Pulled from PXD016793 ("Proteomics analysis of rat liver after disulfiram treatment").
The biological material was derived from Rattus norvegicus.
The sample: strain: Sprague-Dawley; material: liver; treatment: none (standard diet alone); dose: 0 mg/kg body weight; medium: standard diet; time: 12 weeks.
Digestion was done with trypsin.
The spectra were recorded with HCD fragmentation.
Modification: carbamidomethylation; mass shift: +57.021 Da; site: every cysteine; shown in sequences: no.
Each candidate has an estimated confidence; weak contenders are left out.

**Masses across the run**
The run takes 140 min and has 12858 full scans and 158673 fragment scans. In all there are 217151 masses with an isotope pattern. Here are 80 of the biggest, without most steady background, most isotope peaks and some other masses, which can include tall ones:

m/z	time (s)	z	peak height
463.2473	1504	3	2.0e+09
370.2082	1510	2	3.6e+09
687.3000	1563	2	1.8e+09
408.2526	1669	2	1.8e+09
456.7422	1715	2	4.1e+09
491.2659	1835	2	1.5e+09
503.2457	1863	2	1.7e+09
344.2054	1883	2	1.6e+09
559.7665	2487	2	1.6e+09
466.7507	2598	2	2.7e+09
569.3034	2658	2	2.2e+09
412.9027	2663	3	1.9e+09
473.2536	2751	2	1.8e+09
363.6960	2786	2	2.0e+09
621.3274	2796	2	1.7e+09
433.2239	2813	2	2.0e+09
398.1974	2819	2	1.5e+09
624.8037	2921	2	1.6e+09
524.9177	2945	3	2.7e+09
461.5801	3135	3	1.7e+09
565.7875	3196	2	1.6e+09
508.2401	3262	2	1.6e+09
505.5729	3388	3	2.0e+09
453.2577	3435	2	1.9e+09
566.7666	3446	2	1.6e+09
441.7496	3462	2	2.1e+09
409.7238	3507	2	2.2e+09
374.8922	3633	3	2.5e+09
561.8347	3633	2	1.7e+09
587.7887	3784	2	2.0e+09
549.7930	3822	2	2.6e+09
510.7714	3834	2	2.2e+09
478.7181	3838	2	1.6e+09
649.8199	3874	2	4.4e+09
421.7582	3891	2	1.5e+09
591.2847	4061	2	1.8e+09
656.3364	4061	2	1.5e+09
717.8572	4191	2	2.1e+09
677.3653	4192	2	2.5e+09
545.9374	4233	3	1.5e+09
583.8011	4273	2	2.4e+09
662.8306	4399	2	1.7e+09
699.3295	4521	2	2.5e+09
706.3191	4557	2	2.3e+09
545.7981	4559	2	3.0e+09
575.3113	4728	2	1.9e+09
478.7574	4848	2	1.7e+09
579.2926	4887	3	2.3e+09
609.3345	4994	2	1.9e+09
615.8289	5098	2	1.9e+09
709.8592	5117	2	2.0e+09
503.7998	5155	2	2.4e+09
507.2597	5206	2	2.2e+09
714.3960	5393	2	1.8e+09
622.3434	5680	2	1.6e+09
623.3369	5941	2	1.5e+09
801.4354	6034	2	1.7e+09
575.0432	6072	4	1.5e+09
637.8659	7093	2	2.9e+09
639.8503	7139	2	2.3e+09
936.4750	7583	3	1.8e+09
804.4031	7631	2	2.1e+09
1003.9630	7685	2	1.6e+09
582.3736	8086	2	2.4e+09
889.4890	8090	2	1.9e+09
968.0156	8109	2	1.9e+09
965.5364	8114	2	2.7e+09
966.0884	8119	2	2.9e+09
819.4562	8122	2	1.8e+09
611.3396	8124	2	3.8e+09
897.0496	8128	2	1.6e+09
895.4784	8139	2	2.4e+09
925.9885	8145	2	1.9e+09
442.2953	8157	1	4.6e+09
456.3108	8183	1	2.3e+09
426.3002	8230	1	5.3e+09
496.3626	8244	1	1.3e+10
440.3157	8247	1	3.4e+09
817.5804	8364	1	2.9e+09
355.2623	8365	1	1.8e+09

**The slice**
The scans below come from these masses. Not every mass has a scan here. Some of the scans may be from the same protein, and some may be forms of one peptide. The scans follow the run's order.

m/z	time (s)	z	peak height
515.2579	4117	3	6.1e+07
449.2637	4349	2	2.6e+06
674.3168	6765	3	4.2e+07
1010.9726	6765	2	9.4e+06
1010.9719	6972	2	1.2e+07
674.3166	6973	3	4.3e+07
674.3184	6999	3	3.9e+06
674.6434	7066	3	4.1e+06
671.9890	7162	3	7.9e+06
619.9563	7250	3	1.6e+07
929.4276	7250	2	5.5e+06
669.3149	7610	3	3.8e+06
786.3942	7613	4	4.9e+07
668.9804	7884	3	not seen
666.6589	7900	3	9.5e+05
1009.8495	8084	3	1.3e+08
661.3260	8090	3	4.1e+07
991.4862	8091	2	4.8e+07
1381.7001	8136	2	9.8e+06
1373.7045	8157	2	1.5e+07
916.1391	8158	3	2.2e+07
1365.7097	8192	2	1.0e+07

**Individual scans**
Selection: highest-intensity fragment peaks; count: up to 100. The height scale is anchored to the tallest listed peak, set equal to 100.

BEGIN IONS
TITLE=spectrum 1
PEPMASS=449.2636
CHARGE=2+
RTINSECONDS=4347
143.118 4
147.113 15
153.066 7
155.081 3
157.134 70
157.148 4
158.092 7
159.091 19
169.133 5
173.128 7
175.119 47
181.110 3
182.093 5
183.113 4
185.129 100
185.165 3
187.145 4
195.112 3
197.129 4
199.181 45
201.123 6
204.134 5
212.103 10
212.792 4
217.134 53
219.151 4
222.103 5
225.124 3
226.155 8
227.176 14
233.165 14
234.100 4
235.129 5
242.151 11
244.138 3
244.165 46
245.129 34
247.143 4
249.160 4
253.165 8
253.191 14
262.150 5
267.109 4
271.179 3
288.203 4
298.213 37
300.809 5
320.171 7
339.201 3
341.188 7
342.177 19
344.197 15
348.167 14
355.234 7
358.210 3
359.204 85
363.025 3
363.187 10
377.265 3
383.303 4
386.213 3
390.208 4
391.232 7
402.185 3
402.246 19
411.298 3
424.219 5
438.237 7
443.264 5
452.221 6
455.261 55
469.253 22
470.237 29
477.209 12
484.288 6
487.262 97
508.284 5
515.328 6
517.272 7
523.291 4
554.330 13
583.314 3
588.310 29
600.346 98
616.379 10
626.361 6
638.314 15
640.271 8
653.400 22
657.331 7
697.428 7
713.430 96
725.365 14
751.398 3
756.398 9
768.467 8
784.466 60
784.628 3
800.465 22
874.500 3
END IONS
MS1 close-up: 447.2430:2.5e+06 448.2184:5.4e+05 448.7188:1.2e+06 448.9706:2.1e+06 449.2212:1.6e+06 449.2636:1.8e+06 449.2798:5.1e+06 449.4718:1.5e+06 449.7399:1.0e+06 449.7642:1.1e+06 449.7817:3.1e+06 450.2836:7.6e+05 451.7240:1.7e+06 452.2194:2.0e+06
Marked peaks: {"147.113": "y1", "244.165": "y2", "358.210": "y3", "455.261": "y4", "554.330": "y5", "653.400": "y6", "800.465": "y7", "245.129": "b2", "344.197": "b3", "443.264": "b4", "226.155": "y2-H2O", "438.237": "y4-NH3", "217.134": "a2"}
Rank 1: PFVVPNPK
Probability correct: 0.99
From: Fumarylacetoacetase (Fah, P25093)

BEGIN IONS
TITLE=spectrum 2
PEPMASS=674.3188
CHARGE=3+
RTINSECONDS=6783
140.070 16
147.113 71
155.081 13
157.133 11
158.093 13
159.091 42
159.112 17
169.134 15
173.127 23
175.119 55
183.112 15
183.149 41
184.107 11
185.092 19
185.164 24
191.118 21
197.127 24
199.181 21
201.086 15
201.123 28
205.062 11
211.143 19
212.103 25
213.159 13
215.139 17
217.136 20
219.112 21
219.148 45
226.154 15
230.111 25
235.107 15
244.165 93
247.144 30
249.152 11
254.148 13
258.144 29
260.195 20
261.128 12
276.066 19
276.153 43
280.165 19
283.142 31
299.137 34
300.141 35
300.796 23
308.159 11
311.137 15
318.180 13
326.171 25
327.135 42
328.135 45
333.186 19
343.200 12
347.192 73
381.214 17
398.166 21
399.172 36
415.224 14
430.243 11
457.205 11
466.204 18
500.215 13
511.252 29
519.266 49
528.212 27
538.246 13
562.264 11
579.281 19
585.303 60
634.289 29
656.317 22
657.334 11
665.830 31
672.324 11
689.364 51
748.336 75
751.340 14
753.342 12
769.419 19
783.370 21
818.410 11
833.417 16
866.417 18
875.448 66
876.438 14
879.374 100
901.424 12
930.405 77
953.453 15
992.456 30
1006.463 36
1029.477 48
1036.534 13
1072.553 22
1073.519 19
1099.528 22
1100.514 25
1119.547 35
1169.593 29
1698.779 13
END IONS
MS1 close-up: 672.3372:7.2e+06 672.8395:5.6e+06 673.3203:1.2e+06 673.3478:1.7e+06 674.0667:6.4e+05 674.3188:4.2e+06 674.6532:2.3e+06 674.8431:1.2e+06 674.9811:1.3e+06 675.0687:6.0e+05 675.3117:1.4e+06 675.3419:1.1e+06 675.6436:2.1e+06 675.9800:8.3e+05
Marked peaks: {"175.119": "y1", "333.186": "y3", "519.266": "y4", "634.289": "y5", "748.336": "y6", "879.374": "y7", "992.456": "y8", "466.204": "b4", "579.281": "b5", "783.370": "b7", "930.405": "b8", "1029.477": "b9", "158.093": "y1-NH3", "1073.519": "y9-H2O", "311.137": "b3-H2O", "562.264": "b5-NH3", "866.417": "b8-CH4SO", "457.205": "b8-NH3^2+", "318.180": "internal IFG", "159.091": "immonium W"}
Rank 1: AQEHIFGM(ox)VLMNDWSAR
Probability correct: 0.98
From: Fumarylacetoacetase (Fah, P25093)

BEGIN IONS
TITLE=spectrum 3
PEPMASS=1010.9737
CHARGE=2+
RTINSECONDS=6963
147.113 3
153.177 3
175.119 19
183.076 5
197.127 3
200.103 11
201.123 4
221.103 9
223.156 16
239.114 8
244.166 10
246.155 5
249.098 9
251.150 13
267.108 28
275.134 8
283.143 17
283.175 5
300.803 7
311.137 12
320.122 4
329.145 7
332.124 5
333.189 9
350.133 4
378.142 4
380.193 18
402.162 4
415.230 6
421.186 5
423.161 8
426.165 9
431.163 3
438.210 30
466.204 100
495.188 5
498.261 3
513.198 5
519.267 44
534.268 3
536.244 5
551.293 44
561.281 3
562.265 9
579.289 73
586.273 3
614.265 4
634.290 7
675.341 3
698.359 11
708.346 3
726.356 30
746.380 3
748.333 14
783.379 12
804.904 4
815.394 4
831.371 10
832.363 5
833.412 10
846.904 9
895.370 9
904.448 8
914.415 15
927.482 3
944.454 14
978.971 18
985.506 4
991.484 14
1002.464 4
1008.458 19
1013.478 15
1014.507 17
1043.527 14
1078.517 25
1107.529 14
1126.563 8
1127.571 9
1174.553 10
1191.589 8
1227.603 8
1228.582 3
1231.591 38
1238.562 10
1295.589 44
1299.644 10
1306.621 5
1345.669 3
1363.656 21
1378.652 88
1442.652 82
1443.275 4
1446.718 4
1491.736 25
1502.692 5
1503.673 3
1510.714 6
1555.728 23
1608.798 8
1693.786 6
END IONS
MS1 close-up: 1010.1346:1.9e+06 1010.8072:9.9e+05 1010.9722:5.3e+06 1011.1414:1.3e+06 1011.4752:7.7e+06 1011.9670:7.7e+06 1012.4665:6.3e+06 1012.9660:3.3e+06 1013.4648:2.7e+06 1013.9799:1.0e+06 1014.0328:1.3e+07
Same neutral mass as scan 2, at another charge, but 3 min later. A modification may sit on another residue here, which would move the fragments between the two sites. Shared peaks include that scan's b4, b5, b7, y1, y3, y4, y5 and y6.
Marked peaks: {"175.119": "y1", "246.155": "y2", "333.189": "y3", "519.267": "y4", "634.290": "y5", "748.333": "y6", "895.370": "y7", "1008.458": "y8", "1107.529": "y9", "1238.562": "y10", "1295.589": "y11", "1442.652": "y12", "1555.728": "y13", "846.904": "y14^2+", "200.103": "b2", "329.145": "b3", "466.204": "b4", "579.289": "b5", "726.356": "b6", "783.379": "b7", "914.415": "b8", "1013.478": "b9", "1126.563": "b10", "1502.692": "b13", "831.371": "y7-CH4SO", "944.454": "y8-CH4SO", "1043.527": "y9-CH4SO", "1231.591": "y11-CH4SO", "1378.652": "y12-CH4SO", "1491.736": "y13-CH4SO", "183.076": "b2-NH3", "311.137": "b3-H2O", "561.281": "b5-H2O", "562.265": "b5-NH3", "708.346": "b6-H2O", "438.210": "a4", "551.293": "a5", "698.359": "a6", "978.971": "prec-CH4SO^2+", "1002.464": "prec-NH3^2+", "223.156": "internal HI-CO", "239.114": "internal EH-CO", "249.098": "internal EH-H2O", "251.150": "internal HI", "267.108": "internal EH", "380.193": "internal EHI", "1127.571": "b10 13C"}
Rank 1: AQEHIFGMVLM(ox)NDWSAR
Probability correct: 0.99
From: Fumarylacetoacetase (Fah, P25093)
Probably co-isolated: YFDSFGDLSSASAIM(ox)GNPK, 2+, precursor 1011.95. Ions: y1 147.113, y2 244.166, y4 415.230, b3 426.165, b4 513.198, y8 833.412, y9 904.448, y10 991.484, y11 1078.517, y13 1306.621, y14 1363.656, y15 1510.714

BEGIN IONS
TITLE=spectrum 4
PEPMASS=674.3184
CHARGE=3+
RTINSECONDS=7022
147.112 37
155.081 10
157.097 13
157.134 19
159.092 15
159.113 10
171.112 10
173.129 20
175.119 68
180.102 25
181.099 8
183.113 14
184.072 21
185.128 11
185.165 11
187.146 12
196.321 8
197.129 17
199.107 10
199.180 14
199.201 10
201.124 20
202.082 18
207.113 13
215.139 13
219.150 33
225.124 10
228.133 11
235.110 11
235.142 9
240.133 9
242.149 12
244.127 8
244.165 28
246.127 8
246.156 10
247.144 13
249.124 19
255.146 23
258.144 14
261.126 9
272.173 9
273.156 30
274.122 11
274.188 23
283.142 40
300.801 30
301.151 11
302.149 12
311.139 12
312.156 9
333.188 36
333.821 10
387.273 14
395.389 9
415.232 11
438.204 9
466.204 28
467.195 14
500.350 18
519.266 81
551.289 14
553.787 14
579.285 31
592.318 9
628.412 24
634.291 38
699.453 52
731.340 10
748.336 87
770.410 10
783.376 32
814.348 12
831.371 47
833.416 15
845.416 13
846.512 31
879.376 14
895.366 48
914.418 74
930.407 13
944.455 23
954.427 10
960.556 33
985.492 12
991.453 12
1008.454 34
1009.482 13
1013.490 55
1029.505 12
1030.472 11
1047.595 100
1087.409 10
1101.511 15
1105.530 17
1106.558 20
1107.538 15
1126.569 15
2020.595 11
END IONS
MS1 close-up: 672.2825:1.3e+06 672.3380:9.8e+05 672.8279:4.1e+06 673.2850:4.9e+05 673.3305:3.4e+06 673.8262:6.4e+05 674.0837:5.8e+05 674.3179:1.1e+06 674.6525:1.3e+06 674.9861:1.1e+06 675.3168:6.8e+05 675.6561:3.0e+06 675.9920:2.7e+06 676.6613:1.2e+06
The same neutral mass as scan 3, at another charge. Recurring here: scan 3's y1, y2, y3, y4, y5, y6, y7 and y8.
Marked peaks: {"175.119": "y1", "246.156": "y2", "333.188": "y3", "519.266": "y4", "634.291": "y5", "748.336": "y6", "895.366": "y7", "1008.454": "y8", "466.204": "b4", "579.285": "b5", "783.376": "b7", "914.418": "b8", "1013.490": "b9", "1126.569": "b10", "831.371": "y7-CH4SO", "944.455": "y8-CH4SO", "301.151": "a3", "551.289": "a5", "985.492": "a9", "159.092": "immonium W"}
Rank 1: AQEHIFGMVLM(ox)NDWSAR
Probability correct: 0.99
From: Fumarylacetoacetase (Fah, P25093)

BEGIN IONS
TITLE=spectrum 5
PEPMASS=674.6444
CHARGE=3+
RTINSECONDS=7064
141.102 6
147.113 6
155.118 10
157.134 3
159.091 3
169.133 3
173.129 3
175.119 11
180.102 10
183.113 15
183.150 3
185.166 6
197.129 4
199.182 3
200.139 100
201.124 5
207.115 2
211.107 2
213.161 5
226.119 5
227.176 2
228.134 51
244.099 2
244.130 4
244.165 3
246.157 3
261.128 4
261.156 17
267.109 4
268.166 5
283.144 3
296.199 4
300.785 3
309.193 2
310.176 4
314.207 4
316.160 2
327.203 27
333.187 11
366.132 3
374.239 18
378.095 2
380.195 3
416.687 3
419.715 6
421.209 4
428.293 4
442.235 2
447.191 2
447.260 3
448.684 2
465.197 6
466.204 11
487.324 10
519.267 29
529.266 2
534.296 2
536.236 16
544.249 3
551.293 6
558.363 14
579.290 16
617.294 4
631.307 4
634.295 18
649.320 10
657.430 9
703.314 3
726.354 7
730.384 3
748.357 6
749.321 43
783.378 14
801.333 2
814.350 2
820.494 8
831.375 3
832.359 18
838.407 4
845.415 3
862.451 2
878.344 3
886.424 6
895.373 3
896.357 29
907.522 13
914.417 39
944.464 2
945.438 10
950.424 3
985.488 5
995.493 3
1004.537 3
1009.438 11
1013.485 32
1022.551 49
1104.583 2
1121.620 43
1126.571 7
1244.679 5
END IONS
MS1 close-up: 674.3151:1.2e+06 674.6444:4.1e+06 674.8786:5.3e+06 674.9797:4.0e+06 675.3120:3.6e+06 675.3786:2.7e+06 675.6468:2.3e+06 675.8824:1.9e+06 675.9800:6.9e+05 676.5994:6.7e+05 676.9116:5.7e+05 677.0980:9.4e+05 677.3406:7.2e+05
Compared with scan 2, this peptide measures about 0.98 Da heavier. Recurring here: scan 2's b4, b5, b7, y1, y3, y4 and y5. Moved by the same mass: scan 2's y6 to 749.321.
Marked peaks: {"175.119": "y1", "246.157": "y2", "333.187": "y3", "519.267": "y4", "634.295": "y5", "749.321": "y6", "896.357": "y7", "448.684": "y7^2+", "1009.438": "y8", "466.204": "b4", "579.290": "b5", "726.354": "b6", "783.378": "b7", "914.417": "b8", "1013.485": "b9", "1126.571": "b10", "316.160": "y3-NH3", "832.359": "y7-CH4SO", "878.344": "y7-H2O", "945.438": "y8-CH4SO", "551.293": "a5", "886.424": "a8", "985.488": "a9", "378.095": "internal M(ox)N(deam)D", "380.195": "internal EHI", "159.091": "immonium W"}
Rank 1: AQEHIFGMVLM(ox)N(deam)DWSAR
Probability correct: 0.99
From: Fumarylacetoacetase (Fah, P25093)

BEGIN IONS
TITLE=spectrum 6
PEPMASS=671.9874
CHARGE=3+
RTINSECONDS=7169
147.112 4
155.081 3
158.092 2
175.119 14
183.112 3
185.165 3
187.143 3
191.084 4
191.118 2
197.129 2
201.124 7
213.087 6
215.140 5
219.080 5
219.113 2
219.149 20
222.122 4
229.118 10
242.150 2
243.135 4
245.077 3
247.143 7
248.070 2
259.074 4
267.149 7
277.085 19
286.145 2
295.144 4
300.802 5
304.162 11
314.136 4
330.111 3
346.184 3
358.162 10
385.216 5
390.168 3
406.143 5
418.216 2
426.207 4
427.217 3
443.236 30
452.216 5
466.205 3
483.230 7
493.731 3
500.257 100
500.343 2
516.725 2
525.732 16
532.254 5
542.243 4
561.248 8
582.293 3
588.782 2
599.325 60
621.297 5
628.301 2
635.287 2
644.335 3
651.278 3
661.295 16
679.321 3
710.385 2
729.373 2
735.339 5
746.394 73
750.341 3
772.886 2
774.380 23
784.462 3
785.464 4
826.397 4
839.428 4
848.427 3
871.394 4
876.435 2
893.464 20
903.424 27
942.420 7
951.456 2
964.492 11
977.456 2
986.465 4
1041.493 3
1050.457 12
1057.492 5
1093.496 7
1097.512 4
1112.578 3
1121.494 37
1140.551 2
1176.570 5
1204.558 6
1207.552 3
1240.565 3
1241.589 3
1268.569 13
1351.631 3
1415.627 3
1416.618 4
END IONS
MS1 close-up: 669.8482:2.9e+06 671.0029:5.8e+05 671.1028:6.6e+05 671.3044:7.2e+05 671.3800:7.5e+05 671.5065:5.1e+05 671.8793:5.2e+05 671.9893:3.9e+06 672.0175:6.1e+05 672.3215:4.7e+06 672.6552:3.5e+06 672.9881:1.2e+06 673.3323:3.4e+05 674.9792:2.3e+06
Marked peaks: {"175.119": "y1", "346.184": "y3", "443.236": "y4", "222.122": "y4^2+", "500.257": "y5", "599.325": "y6", "746.394": "y7", "893.464": "y8", "964.492": "y9", "1240.565": "y11", "385.216": "b3", "532.254": "b4", "661.295": "b5", "774.380": "b6", "903.424": "b7", "452.216": "b7^2+", "1050.457": "b8", "525.732": "b8^2+", "1121.494": "b9", "561.248": "b9^2+", "1268.569": "b10", "1415.627": "b11", "158.092": "y1-NH3", "426.207": "y4-NH3", "483.230": "y5-NH3", "582.293": "y6-NH3", "729.373": "y7-NH3", "876.435": "y8-NH3", "1176.570": "y11-CH4SO", "710.385": "b6-CH4SO", "839.428": "b7-CH4SO", "986.465": "b8-CH4SO", "516.725": "b8-H2O^2+", "1057.492": "b9-CH4SO", "1204.558": "b10-CH4SO", "1351.631": "b11-CH4SO", "1093.496": "a9", "155.081": "internal GP", "191.084": "internal M(ox)A-CO", "191.118": "internal AF-CO", "201.124": "internal LD-CO", "215.140": "internal EL-CO", "219.080": "internal M(ox)A", "219.113": "internal AF", "219.149": "internal FV-CO", "229.118": "internal LD", "243.135": "internal EL", "247.143": "internal FV", "259.074": "internal M(ox)E-H2O", "267.149": "internal FF-CO", "277.085": "internal M(ox)E", "295.144": "internal FF", "304.162": "internal FVG", "390.168": "internal M(ox)EL", "1416.618": "b11 13C"}
Rank 1: RLDM(ox)ELEM(ox)AFFVGPGNR
Probability correct: 0.99
From: Fumarylacetoacetase (Fah, P25093)

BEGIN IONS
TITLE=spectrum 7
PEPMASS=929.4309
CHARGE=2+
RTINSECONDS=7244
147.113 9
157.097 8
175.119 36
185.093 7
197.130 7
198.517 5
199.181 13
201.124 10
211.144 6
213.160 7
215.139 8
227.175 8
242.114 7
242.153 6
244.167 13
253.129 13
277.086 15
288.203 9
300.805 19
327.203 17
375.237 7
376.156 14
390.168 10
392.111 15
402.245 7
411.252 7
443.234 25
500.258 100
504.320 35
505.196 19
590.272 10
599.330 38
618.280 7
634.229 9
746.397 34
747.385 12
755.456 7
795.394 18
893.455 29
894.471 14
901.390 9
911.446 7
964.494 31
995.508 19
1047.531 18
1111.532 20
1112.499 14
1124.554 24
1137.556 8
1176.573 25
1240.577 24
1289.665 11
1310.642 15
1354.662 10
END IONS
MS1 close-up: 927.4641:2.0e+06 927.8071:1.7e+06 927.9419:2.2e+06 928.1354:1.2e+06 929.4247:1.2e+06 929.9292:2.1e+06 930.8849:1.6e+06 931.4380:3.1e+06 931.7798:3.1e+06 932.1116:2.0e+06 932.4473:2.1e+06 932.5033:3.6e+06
Against scan 6, the neutral mass is about 156.09 Da lighter. Shared peaks include scan 6's y1, y4, y5, y6, y7, y8, y9 and y11. Moved by the same mass: scan 6's b4 to 376.156 (b3 here), b5 to 505.196 (b4 here), b6 to 618.280 (b5 here).
Marked peaks: {"175.119": "y1", "443.234": "y4", "500.258": "y5", "599.330": "y6", "746.397": "y7", "893.455": "y8", "964.494": "y9", "1111.532": "y10", "1240.577": "y11", "376.156": "b3", "505.196": "b4", "618.280": "b5", "1047.531": "y10-CH4SO", "1176.573": "y11-CH4SO", "1289.665": "y12-CH4SO", "201.124": "a2", "157.097": "internal VG", "277.086": "internal M(ox)E", "390.168": "internal M(ox)EL", "392.111": "internal DM(ox)E"}
Rank 1: LDM(ox)ELEM(ox)AFFVGPGNR
Probability correct: 0.99
From: Fumarylacetoacetase (Fah, P25093)

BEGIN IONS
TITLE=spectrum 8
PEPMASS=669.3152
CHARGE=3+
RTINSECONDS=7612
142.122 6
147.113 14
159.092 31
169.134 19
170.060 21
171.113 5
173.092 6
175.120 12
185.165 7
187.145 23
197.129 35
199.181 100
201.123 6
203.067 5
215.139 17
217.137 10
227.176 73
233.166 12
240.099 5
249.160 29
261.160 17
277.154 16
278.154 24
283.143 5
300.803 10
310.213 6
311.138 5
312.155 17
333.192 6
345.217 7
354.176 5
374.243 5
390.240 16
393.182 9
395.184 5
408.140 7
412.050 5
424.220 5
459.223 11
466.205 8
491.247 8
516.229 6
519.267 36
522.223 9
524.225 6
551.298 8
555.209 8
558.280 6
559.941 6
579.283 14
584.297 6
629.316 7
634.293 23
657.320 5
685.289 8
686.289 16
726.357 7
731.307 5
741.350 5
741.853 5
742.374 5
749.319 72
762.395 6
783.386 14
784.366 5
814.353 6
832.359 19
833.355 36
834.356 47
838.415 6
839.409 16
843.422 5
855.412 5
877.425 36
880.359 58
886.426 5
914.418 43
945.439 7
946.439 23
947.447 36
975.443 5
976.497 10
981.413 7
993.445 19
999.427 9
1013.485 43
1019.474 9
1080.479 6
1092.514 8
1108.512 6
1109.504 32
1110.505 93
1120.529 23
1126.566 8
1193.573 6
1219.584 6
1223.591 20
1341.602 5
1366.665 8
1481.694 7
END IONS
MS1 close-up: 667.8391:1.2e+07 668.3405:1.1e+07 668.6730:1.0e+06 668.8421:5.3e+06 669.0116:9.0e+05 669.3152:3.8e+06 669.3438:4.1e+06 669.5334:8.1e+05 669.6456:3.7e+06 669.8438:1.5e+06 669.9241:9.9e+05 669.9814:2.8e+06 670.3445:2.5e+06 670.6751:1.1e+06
Compared with scan 5, the neutral mass is about 15.99 Da lighter. The peaks in common include scan 5's b8, b9, b10, y1, y3, y4, y5 and y6. Shifted by that mass: that scan's y7 to 880.359, y8 to 993.445.
Marked peaks: {"175.120": "y1", "333.192": "y3", "519.267": "y4", "634.293": "y5", "749.319": "y6", "880.359": "y7", "993.445": "y8", "1092.514": "y9", "839.409": "y14^2+", "466.205": "b4", "579.283": "b5", "726.357": "b6", "783.386": "b7", "914.418": "b8", "1013.485": "b9", "1126.566": "b10", "629.316": "b11^2+", "731.307": "y6-H2O", "975.443": "y8-H2O", "311.138": "b3-H2O", "551.298": "a5", "886.426": "a8", "159.092": "immonium W"}
Rank 1: AQEHIFGMVLMN(deam)DWSAR
Probability correct: 0.99
From: Fumarylacetoacetase (Fah, P25093)

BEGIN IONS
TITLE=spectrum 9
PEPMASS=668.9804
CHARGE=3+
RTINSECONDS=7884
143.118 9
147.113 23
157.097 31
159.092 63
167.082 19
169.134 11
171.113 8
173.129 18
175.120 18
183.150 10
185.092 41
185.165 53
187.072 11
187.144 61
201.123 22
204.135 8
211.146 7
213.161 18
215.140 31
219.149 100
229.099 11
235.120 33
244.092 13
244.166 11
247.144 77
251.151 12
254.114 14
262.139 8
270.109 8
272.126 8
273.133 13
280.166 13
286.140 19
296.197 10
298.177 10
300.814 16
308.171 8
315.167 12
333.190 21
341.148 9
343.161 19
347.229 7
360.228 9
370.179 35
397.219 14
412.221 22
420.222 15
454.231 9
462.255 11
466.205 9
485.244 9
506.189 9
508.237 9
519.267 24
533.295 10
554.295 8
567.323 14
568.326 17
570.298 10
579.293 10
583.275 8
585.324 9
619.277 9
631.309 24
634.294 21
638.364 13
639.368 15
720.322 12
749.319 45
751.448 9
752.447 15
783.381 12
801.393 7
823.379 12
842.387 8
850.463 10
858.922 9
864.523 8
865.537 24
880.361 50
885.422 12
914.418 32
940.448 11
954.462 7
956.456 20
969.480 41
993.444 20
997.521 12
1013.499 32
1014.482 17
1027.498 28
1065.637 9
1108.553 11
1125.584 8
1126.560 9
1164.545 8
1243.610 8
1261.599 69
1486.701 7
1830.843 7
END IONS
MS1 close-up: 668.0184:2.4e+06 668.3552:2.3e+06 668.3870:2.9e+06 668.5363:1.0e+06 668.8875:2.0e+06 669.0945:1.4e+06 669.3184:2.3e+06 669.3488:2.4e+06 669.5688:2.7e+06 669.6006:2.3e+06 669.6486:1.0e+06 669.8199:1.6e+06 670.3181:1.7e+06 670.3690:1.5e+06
Relative to scan 8, the neutral mass is about 1.00 Da lighter. Shared peaks include scan 8's b7, b8, b9, b10, y1, y3, y4 and y5.
Marked peaks: {"175.120": "y1", "333.190": "y3", "519.267": "y4", "634.294": "y5", "466.205": "b4", "579.293": "b5", "783.381": "b7", "914.418": "b8", "1013.499": "b9", "1126.560": "b10", "1486.701": "b13", "1830.843": "b16", "1261.599": "y11-H2O", "1108.553": "b10-H2O", "159.092": "immonium W"}
Rank 1: AQEHIFGMVLMNDWSAR
Probability correct: 0.90
From: Fumarylacetoacetase (Fah, P25093)
Probably co-isolated: SPSSLLIAGLHLQ, 2+, precursor 668.39. Ions: b2 185.092, b3 272.126, y3 397.219, b6 585.324, y6 638.364, y7 751.448

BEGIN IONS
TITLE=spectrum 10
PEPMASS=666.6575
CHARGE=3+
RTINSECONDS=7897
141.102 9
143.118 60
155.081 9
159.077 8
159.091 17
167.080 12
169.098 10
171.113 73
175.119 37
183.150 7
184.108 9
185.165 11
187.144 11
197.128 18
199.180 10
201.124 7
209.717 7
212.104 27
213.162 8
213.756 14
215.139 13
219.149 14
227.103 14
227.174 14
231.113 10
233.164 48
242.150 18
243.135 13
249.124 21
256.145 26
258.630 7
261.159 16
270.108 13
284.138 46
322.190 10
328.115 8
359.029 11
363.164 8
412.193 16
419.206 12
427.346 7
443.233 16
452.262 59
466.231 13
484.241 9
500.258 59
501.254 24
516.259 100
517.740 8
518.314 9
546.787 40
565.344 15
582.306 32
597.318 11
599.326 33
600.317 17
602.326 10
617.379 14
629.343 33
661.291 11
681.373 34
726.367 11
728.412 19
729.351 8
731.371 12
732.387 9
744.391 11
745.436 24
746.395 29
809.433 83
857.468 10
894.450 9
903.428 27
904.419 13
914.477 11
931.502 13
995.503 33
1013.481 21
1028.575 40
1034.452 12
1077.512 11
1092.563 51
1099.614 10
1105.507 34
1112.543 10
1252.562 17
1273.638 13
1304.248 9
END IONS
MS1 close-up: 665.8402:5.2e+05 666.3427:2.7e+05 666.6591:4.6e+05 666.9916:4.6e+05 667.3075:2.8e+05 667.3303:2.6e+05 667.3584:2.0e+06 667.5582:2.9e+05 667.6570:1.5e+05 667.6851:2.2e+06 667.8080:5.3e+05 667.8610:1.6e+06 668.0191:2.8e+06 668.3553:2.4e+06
Relative to scan 6, the neutral mass is about 15.99 Da lighter. Recurring here: that scan's b5, b7, y1, y4, y5, y6 and y7. Shifted by that mass, divided by the ion's charge: that scan's b8 to 1034.452, b8^2+ to 517.740, b9 to 1105.507, b10 to 1252.562.
Marked peaks: {"175.119": "y1", "443.233": "y4", "500.258": "y5", "599.326": "y6", "746.395": "y7", "661.291": "b5", "903.428": "b7", "1034.452": "b8", "517.740": "b8^2+", "1105.507": "b9", "1252.562": "b10", "582.306": "y6-NH3", "184.108": "b3-H2O^2+", "1077.512": "a9"}
Rank 1: RLDM(ox)ELEMAFFVGPGNR
Probability correct: 0.90
Next best: RLDMELEM(ox)AFFVGPGNR [0.05]
From: Fumarylacetoacetase (Fah, P25093)
Probably co-isolated: GIAPWQVM(ox)LFR, 2+, precursor 667.36. Ions: b2 171.113, b3 242.150, y2 322.190, y5 681.373, y6 809.433, y8 1092.563

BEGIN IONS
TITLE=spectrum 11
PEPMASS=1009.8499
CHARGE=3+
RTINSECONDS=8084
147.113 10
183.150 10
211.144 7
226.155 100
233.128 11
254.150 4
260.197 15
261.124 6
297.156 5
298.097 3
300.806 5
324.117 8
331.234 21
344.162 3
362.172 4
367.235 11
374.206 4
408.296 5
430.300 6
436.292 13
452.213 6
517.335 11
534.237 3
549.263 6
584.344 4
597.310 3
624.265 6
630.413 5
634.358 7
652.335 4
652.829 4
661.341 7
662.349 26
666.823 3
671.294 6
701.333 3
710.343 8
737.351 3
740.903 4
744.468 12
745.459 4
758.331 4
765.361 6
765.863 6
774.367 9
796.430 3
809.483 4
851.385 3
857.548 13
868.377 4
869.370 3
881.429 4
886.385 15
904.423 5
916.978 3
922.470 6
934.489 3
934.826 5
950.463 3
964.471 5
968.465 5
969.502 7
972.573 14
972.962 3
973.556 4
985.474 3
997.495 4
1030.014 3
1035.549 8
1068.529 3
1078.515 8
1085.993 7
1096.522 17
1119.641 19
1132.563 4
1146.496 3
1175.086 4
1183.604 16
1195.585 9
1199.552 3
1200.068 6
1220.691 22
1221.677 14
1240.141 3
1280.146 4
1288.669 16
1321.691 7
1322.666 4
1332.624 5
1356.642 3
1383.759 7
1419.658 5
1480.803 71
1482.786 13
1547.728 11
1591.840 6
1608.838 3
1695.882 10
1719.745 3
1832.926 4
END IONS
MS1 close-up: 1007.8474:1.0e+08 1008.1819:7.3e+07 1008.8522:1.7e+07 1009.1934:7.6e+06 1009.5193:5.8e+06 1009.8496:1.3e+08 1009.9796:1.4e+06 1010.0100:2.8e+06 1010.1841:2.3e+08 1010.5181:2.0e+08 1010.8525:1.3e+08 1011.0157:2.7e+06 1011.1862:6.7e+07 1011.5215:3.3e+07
Marked peaks: {"147.113": "y1", "260.197": "y2", "331.234": "y3", "430.300": "y4", "517.335": "y5", "630.413": "y6", "744.468": "y7", "857.548": "y8", "972.573": "y9", "1119.641": "y10", "1220.691": "y11", "1383.759": "y12", "1480.803": "y13", "740.903": "y13^2+", "1608.838": "y14", "1695.882": "y15", "1832.926": "y16", "916.978": "y16^2+", "1183.604": "y20^2+", "1240.141": "y21^2+", "1288.669": "y22^2+", "934.489": "y24^3+", "324.117": "b3", "452.213": "b4", "549.263": "b5", "662.349": "b6", "922.470": "b8", "1035.549": "b9", "1195.585": "b10", "1332.624": "b11", "666.823": "b11^2+", "1419.658": "b12", "710.343": "b12^2+", "1547.728": "b13", "774.367": "b13^2+", "904.423": "b15^2+", "1085.993": "b18^2+", "1199.552": "b20^2+", "1591.840": "y14-NH3", "796.430": "y14-NH3^2+", "1175.086": "y20-NH3^2+", "1280.146": "y22-NH3^2+", "701.333": "b12-H2O^2+", "765.361": "b13-H2O^2+", "765.863": "b13-NH3^2+", "634.358": "a6", "183.150": "internal PL-CO", "211.144": "internal PL", "226.155": "internal PK", "233.128": "internal PY-CO", "261.124": "internal PY", "298.097": "internal CH", "344.162": "internal PYT-H2O", "362.172": "internal PYT", "374.206": "internal LPY", "436.292": "internal PKPL", "534.237": "internal PYLC", "584.344": "internal PLPYL", "624.265": "internal PYTFD", "671.294": "internal PYLCH", "737.351": "internal PYTFDI", "758.331": "internal PYLCHS", "934.826": "y24^3+ 13C"}
Rank 1: (pyro)-QDPKPLPYLCHSQPYTFDINLSVALK
Probability correct: 0.99
From: Fumarylacetoacetase (Fah, P25093)

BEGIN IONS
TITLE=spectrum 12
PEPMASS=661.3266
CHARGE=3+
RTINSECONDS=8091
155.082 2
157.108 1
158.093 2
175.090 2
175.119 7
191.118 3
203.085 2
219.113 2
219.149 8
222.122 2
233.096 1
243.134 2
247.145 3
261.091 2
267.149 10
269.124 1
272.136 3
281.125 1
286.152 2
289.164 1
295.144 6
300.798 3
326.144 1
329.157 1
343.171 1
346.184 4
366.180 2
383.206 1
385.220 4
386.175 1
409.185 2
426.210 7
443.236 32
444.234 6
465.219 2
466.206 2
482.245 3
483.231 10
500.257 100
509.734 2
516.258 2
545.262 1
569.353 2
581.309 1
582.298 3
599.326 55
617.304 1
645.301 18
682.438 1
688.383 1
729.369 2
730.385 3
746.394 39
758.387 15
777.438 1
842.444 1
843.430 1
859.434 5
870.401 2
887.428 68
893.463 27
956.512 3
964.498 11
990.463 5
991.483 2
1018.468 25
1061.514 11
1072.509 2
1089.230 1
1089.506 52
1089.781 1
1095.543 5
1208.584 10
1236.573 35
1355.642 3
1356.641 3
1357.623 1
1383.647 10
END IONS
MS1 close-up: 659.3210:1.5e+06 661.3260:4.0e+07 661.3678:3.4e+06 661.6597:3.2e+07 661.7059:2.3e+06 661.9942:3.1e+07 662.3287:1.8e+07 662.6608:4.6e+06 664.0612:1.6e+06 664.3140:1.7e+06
Against scan 10, this peptide measures about 15.99 Da lighter. The peaks in common include that scan's y1, y4, y5, y6 and y7. Moved by the same mass, divided by the ion's charge: scan 10's b5 to 645.301, b7 to 887.428, b8 to 1018.468, b8^2+ to 509.734, b9 to 1089.506.
Marked peaks: {"175.119": "y1", "289.164": "y2", "346.184": "y3", "443.236": "y4", "222.122": "y4^2+", "500.257": "y5", "599.326": "y6", "746.394": "y7", "893.463": "y8", "964.498": "y9", "1095.543": "y10", "385.220": "b3", "516.258": "b4", "645.301": "b5", "758.387": "b6", "887.428": "b7", "1018.468": "b8", "509.734": "b8^2+", "1089.506": "b9", "545.262": "b9^2+", "1236.573": "b10", "1383.647": "b11", "157.108": "y1-H2O", "158.093": "y1-NH3", "272.136": "y2-NH3", "329.157": "y3-NH3", "426.210": "y4-NH3", "483.231": "y5-NH3", "582.298": "y6-NH3", "729.369": "y7-NH3", "870.401": "b7-NH3", "617.304": "a5", "859.434": "a7", "1061.514": "a9", "1208.584": "a10", "1355.642": "a11", "991.483": "prec^2+", "155.082": "internal GP", "175.090": "internal MA-CO", "191.118": "internal AF-CO", "203.085": "internal MA", "219.113": "internal AF", "219.149": "internal FV-CO", "233.096": "internal ME-CO", "243.134": "internal EL", "247.145": "internal FV", "261.091": "internal ME", "267.149": "internal FF-CO", "269.124": "internal PGN", "295.144": "internal FF", "326.144": "internal GPGN", "366.180": "internal AFF", "1356.641": "a11 13C"}
Rank 1: RLDMELEMAFFVGPGNR
Probability correct: 0.99
From: Fumarylacetoacetase (Fah, P25093)

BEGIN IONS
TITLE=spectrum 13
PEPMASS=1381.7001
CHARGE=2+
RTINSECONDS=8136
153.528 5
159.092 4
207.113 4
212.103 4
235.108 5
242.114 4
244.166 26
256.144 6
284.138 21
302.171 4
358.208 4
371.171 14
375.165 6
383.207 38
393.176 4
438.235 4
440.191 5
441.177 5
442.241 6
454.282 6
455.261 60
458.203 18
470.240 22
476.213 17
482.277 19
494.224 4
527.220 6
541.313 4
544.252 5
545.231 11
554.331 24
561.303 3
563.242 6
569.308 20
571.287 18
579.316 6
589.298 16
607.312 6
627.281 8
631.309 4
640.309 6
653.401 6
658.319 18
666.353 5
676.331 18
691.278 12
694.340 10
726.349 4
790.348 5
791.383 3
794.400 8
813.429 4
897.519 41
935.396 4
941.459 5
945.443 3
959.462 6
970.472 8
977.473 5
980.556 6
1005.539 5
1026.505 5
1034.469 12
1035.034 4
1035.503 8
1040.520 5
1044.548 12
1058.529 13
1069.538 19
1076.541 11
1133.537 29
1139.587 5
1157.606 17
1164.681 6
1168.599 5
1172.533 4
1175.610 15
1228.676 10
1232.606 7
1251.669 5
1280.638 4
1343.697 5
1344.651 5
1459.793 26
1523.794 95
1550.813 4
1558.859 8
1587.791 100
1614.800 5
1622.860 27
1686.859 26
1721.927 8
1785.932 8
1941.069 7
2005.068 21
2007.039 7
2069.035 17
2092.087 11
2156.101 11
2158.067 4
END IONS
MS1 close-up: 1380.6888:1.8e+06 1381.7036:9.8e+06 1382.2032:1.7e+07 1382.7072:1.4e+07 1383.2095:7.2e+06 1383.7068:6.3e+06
Against scan 1, this peptide measures about 1864.87 Da heavier. Shared peaks include that scan's y2, y3, y4, y5 and y6.
Marked peaks: {"244.166": "y2", "358.208": "y3", "455.261": "y4", "554.331": "y5", "653.401": "y6", "897.519": "y8", "1044.548": "y9", "1228.676": "y11", "1343.697": "y12", "1587.791": "y14", "794.400": "y14^2+", "1686.859": "y15", "1785.932": "y16", "1035.034": "y18^2+", "2156.101": "y19", "235.108": "b2", "393.176": "b4", "494.224": "b5", "607.312": "b6", "694.340": "b7", "977.473": "b9", "1076.541": "b10", "1175.610": "b11", "438.235": "y4-NH3", "980.556": "y9-CH4SO", "1164.681": "y11-CH4SO", "1523.794": "y14-CH4SO", "1622.860": "y15-CH4SO", "1721.927": "y16-CH4SO", "2005.068": "y18-CH4SO", "2092.087": "y19-CH4SO", "1069.538": "y19-H2O^2+", "375.165": "b4-H2O", "476.213": "b5-H2O", "589.298": "b6-H2O", "676.331": "b7-H2O", "959.462": "b9-H2O", "1058.529": "b10-H2O", "1157.606": "b11-H2O", "207.113": "a2", "579.316": "a6", "212.103": "internal PN", "256.144": "internal PW-CO", "284.138": "internal PW", "302.171": "internal TIS", "371.171": "internal SPW", "383.207": "internal PWV", "470.240": "internal SPWV", "482.277": "internal PWVV", "691.278": "internal PM(ox)DALM(ox)", "159.092": "immonium W"}
Rank 1: SFGTTISPWVVPM(ox)DALM(ox)PFVVPNPK
Probability correct: 0.99
From: Fumarylacetoacetase (Fah, P25093)

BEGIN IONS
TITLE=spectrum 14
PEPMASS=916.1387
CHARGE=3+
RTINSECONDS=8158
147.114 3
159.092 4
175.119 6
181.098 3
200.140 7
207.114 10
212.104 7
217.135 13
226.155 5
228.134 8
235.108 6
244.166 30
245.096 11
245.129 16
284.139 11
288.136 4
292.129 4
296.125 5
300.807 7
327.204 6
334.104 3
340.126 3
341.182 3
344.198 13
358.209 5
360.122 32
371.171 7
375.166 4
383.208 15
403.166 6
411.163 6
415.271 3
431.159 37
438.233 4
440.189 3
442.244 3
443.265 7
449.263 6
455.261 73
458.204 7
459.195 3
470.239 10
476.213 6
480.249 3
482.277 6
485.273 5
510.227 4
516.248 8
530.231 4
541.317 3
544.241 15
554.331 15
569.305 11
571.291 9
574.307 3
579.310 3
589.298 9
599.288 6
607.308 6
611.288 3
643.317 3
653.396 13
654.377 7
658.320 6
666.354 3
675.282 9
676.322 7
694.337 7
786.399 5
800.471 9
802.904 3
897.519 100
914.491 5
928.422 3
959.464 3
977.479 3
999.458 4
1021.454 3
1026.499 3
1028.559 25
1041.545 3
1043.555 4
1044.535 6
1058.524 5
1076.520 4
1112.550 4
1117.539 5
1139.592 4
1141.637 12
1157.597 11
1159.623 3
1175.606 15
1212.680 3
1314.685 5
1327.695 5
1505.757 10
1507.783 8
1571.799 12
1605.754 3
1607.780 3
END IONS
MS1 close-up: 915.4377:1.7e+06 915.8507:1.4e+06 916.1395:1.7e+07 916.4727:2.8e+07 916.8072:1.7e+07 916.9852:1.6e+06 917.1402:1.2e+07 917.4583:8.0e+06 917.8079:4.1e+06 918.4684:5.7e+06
Against scan 13, the neutral mass is about 15.99 Da lighter. Shared peaks include that scan's b9, b11, y2, y3, y4, y5, y6 and y8. Shifted by that mass, divided by the ion's charge: that scan's y9 to 1028.559, y11 to 1212.680, y12 to 1327.695, y14 to 1571.799, y14^2+ to 786.399.
Marked peaks: {"147.114": "y1", "244.166": "y2", "358.209": "y3", "455.261": "y4", "228.134": "y4^2+", "554.331": "y5", "653.396": "y6", "327.204": "y6^2+", "800.471": "y7", "897.519": "y8", "449.263": "y8^2+", "1028.559": "y9", "1141.637": "y10", "1212.680": "y11", "1327.695": "y12", "1571.799": "y14", "786.399": "y14^2+", "235.108": "b2", "292.129": "b3", "607.308": "b6", "694.337": "b7", "977.479": "b9", "1175.606": "b11", "1605.754": "b15", "226.155": "y2-H2O", "341.182": "y3-NH3", "438.233": "y4-NH3", "375.166": "b4-H2O", "476.213": "b5-H2O", "589.298": "b6-H2O", "676.322": "b7-H2O", "959.464": "b9-H2O", "1058.524": "b10-H2O", "1157.597": "b11-H2O", "207.114": "a2", "579.310": "a6", "212.104": "internal PN", "217.135": "internal PF-CO", "245.096": "internal PM(ox)", "245.129": "internal PF", "284.139": "internal PW", "334.104": "internal M(ox)DA", "344.198": "internal PFV", "360.122": "internal PM(ox)D", "371.171": "internal SPW", "383.208": "internal PWV", "431.159": "internal PM(ox)DA", "443.265": "internal PFVV", "470.239": "internal SPWV", "482.277": "internal PWVV", "544.241": "internal PM(ox)DAL", "675.282": "internal PM(ox)DALM", "159.092": "immonium W"}
Rank 1: SFGTTISPWVVPM(ox)DALMPFVVPNPK
Probability correct: 0.99
From: Fumarylacetoacetase (Fah, P25093)

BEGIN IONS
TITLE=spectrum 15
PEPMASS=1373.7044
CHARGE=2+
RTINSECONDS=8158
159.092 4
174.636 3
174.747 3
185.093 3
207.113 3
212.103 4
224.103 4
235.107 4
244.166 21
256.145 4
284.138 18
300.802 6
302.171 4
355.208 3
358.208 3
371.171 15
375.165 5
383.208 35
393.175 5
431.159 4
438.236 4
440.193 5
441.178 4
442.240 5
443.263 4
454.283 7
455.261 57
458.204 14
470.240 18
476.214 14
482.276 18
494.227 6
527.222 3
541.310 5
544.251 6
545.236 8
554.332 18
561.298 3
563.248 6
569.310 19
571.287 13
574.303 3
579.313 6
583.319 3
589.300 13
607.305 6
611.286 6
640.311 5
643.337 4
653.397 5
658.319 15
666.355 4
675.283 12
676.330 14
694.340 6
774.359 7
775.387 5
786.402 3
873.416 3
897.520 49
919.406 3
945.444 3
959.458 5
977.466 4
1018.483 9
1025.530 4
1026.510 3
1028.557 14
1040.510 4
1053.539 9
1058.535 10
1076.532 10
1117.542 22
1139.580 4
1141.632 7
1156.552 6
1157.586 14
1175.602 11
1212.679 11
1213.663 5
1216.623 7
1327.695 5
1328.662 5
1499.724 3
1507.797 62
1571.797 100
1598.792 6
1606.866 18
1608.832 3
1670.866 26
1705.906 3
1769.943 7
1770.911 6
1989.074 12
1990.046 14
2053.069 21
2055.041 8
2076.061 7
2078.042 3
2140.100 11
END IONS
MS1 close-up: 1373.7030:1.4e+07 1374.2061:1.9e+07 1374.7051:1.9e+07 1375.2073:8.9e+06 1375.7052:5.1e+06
The same neutral mass as scan 14, in a different charge state and at about the same time. The peaks in common include that scan's y6, y8, y9, y10, y11, y12, y14 and y14^2+.
Marked peaks: {"244.166": "y2", "358.208": "y3", "455.261": "y4", "554.332": "y5", "653.397": "y6", "897.520": "y8", "1028.557": "y9", "1141.632": "y10", "1212.679": "y11", "1327.695": "y12", "1571.797": "y14", "786.402": "y14^2+", "1670.866": "y15", "1769.943": "y16", "2053.069": "y18", "2140.100": "y19", "235.107": "b2", "393.175": "b4", "494.227": "b5", "607.305": "b6", "694.340": "b7", "977.466": "b9", "1076.532": "b10", "1175.602": "b11", "438.236": "y4-NH3", "1507.797": "y14-CH4SO", "1606.866": "y15-CH4SO", "1989.074": "y18-CH4SO", "375.165": "b4-H2O", "476.214": "b5-H2O", "589.300": "b6-H2O", "676.330": "b7-H2O", "959.458": "b9-H2O", "1058.535": "b10-H2O", "1157.586": "b11-H2O", "207.113": "a2", "579.313": "a6", "185.093": "internal SP", "212.103": "internal PN", "256.145": "internal PW-CO", "284.138": "internal PW", "302.171": "internal TIS", "371.171": "internal SPW", "383.208": "internal PWV", "431.159": "internal PM(ox)DA", "443.263": "internal PFVV", "470.240": "internal SPWV", "482.276": "internal PWVV", "675.283": "internal PM(ox)DALM", "159.092": "immonium W"}
Rank 1: SFGTTISPWVVPM(ox)DALMPFVVPNPK
Probability correct: 0.99
From: Fumarylacetoacetase (Fah, P25093)

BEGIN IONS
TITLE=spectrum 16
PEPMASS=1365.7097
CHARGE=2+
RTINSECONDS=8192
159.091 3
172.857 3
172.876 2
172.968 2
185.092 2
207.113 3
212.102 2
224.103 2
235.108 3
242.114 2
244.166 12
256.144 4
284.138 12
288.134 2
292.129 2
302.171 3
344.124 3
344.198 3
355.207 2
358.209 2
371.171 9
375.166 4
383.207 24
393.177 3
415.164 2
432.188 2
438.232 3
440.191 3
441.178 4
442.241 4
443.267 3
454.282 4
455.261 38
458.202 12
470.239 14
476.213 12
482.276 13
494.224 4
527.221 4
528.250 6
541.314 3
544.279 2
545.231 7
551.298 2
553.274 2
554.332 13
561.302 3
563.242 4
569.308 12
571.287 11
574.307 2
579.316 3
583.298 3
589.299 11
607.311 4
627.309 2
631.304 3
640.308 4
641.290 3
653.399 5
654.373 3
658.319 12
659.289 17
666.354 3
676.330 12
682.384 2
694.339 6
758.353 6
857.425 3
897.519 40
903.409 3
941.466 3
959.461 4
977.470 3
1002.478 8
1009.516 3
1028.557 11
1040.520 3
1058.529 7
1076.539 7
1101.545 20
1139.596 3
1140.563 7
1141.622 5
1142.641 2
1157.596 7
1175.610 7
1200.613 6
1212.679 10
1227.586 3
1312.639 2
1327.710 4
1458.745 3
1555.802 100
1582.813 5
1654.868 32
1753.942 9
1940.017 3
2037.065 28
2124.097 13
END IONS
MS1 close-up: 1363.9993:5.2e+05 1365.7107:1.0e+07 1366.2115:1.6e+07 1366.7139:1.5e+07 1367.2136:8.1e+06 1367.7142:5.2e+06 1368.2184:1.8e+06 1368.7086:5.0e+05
Against scan 15, the neutral mass is about 15.99 Da lighter. Recurring here: that scan's y3, y4, y5, y6, y8, y9, y11 and y12. Moved by the same mass: scan 15's y14 to 1555.802, y15 to 1654.868, y16 to 1753.942, y18 to 2037.065, y19 to 2124.097.
Marked peaks: {"244.166": "y2", "358.209": "y3", "455.261": "y4", "554.332": "y5", "653.399": "y6", "897.519": "y8", "1028.557": "y9", "1212.679": "y11", "1327.710": "y12", "1458.745": "y13", "1555.802": "y14", "1654.868": "y15", "1753.942": "y16", "1940.017": "y17", "2037.065": "y18", "2124.097": "y19", "235.108": "b2", "292.129": "b3", "393.177": "b4", "494.224": "b5", "607.311": "b6", "694.339": "b7", "977.470": "b9", "1076.539": "b10", "1175.610": "b11", "438.232": "y4-NH3", "375.166": "b4-H2O", "476.213": "b5-H2O", "589.299": "b6-H2O", "676.330": "b7-H2O", "959.461": "b9-H2O", "1058.529": "b10-H2O", "1157.596": "b11-H2O", "207.113": "a2", "579.316": "a6", "185.092": "internal SP", "212.102": "internal PN", "256.144": "internal PW-CO", "284.138": "internal PW", "302.171": "internal TIS", "344.124": "internal PMD", "344.198": "internal PFV", "371.171": "internal SPW", "383.207": "internal PWV", "415.164": "internal PMDA", "443.267": "internal PFVV", "470.239": "internal SPWV", "482.276": "internal PWVV", "528.250": "internal PMDAL", "659.289": "internal PMDALM", "159.091": "immonium W"}
Rank 1: SFGTTISPWVVPMDALMPFVVPNPK
Probability correct: 0.99
From: Fumarylacetoacetase (Fah, P25093)

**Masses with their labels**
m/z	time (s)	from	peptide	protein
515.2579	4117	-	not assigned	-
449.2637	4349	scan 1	PFVVPNPK	Fah
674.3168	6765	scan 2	AQEHIFGM(ox)VLMNDWSAR	Fah
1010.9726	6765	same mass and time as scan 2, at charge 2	AQEHIFGM(ox)VLMNDWSAR	Fah
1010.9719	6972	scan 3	AQEHIFGMVLM(ox)NDWSAR	Fah
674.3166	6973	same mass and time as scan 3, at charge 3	AQEHIFGMVLM(ox)NDWSAR	Fah
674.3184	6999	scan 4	AQEHIFGMVLM(ox)NDWSAR	Fah
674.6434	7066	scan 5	AQEHIFGMVLM(ox)N(deam)DWSAR	Fah
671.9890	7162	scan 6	RLDM(ox)ELEM(ox)AFFVGPGNR	Fah
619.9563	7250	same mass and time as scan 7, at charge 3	LDM(ox)ELEM(ox)AFFVGPGNR	Fah
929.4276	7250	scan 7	LDM(ox)ELEM(ox)AFFVGPGNR	Fah
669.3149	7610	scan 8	AQEHIFGMVLMN(deam)DWSAR	Fah
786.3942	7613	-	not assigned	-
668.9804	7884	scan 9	AQEHIFGMVLMNDWSAR	Fah
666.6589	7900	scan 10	RLDM(ox)ELEMAFFVGPGNR (site uncertain)	Fah
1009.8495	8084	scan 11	(pyro)-QDPKPLPYLCHSQPYTFDINLSVALK	Fah
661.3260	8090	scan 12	RLDMELEMAFFVGPGNR	Fah
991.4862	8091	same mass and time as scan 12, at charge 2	RLDMELEMAFFVGPGNR	Fah
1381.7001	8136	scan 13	SFGTTISPWVVPM(ox)DALM(ox)PFVVPNPK	Fah
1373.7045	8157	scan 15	SFGTTISPWVVPM(ox)DALMPFVVPNPK	Fah
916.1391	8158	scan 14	SFGTTISPWVVPM(ox)DALMPFVVPNPK	Fah
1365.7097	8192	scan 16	SFGTTISPWVVPMDALMPFVVPNPK	Fah

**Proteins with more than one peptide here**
- Scans 1, 2, 3, 4, 5, 6, 7, 8, 9, 10, 11, 12, 13, 14, 15 and 16: 6 peptides of Fumarylacetoacetase (Fah, P25093). These scans cover residues 195-211, 221-237 and 254-304 of its 419 residues.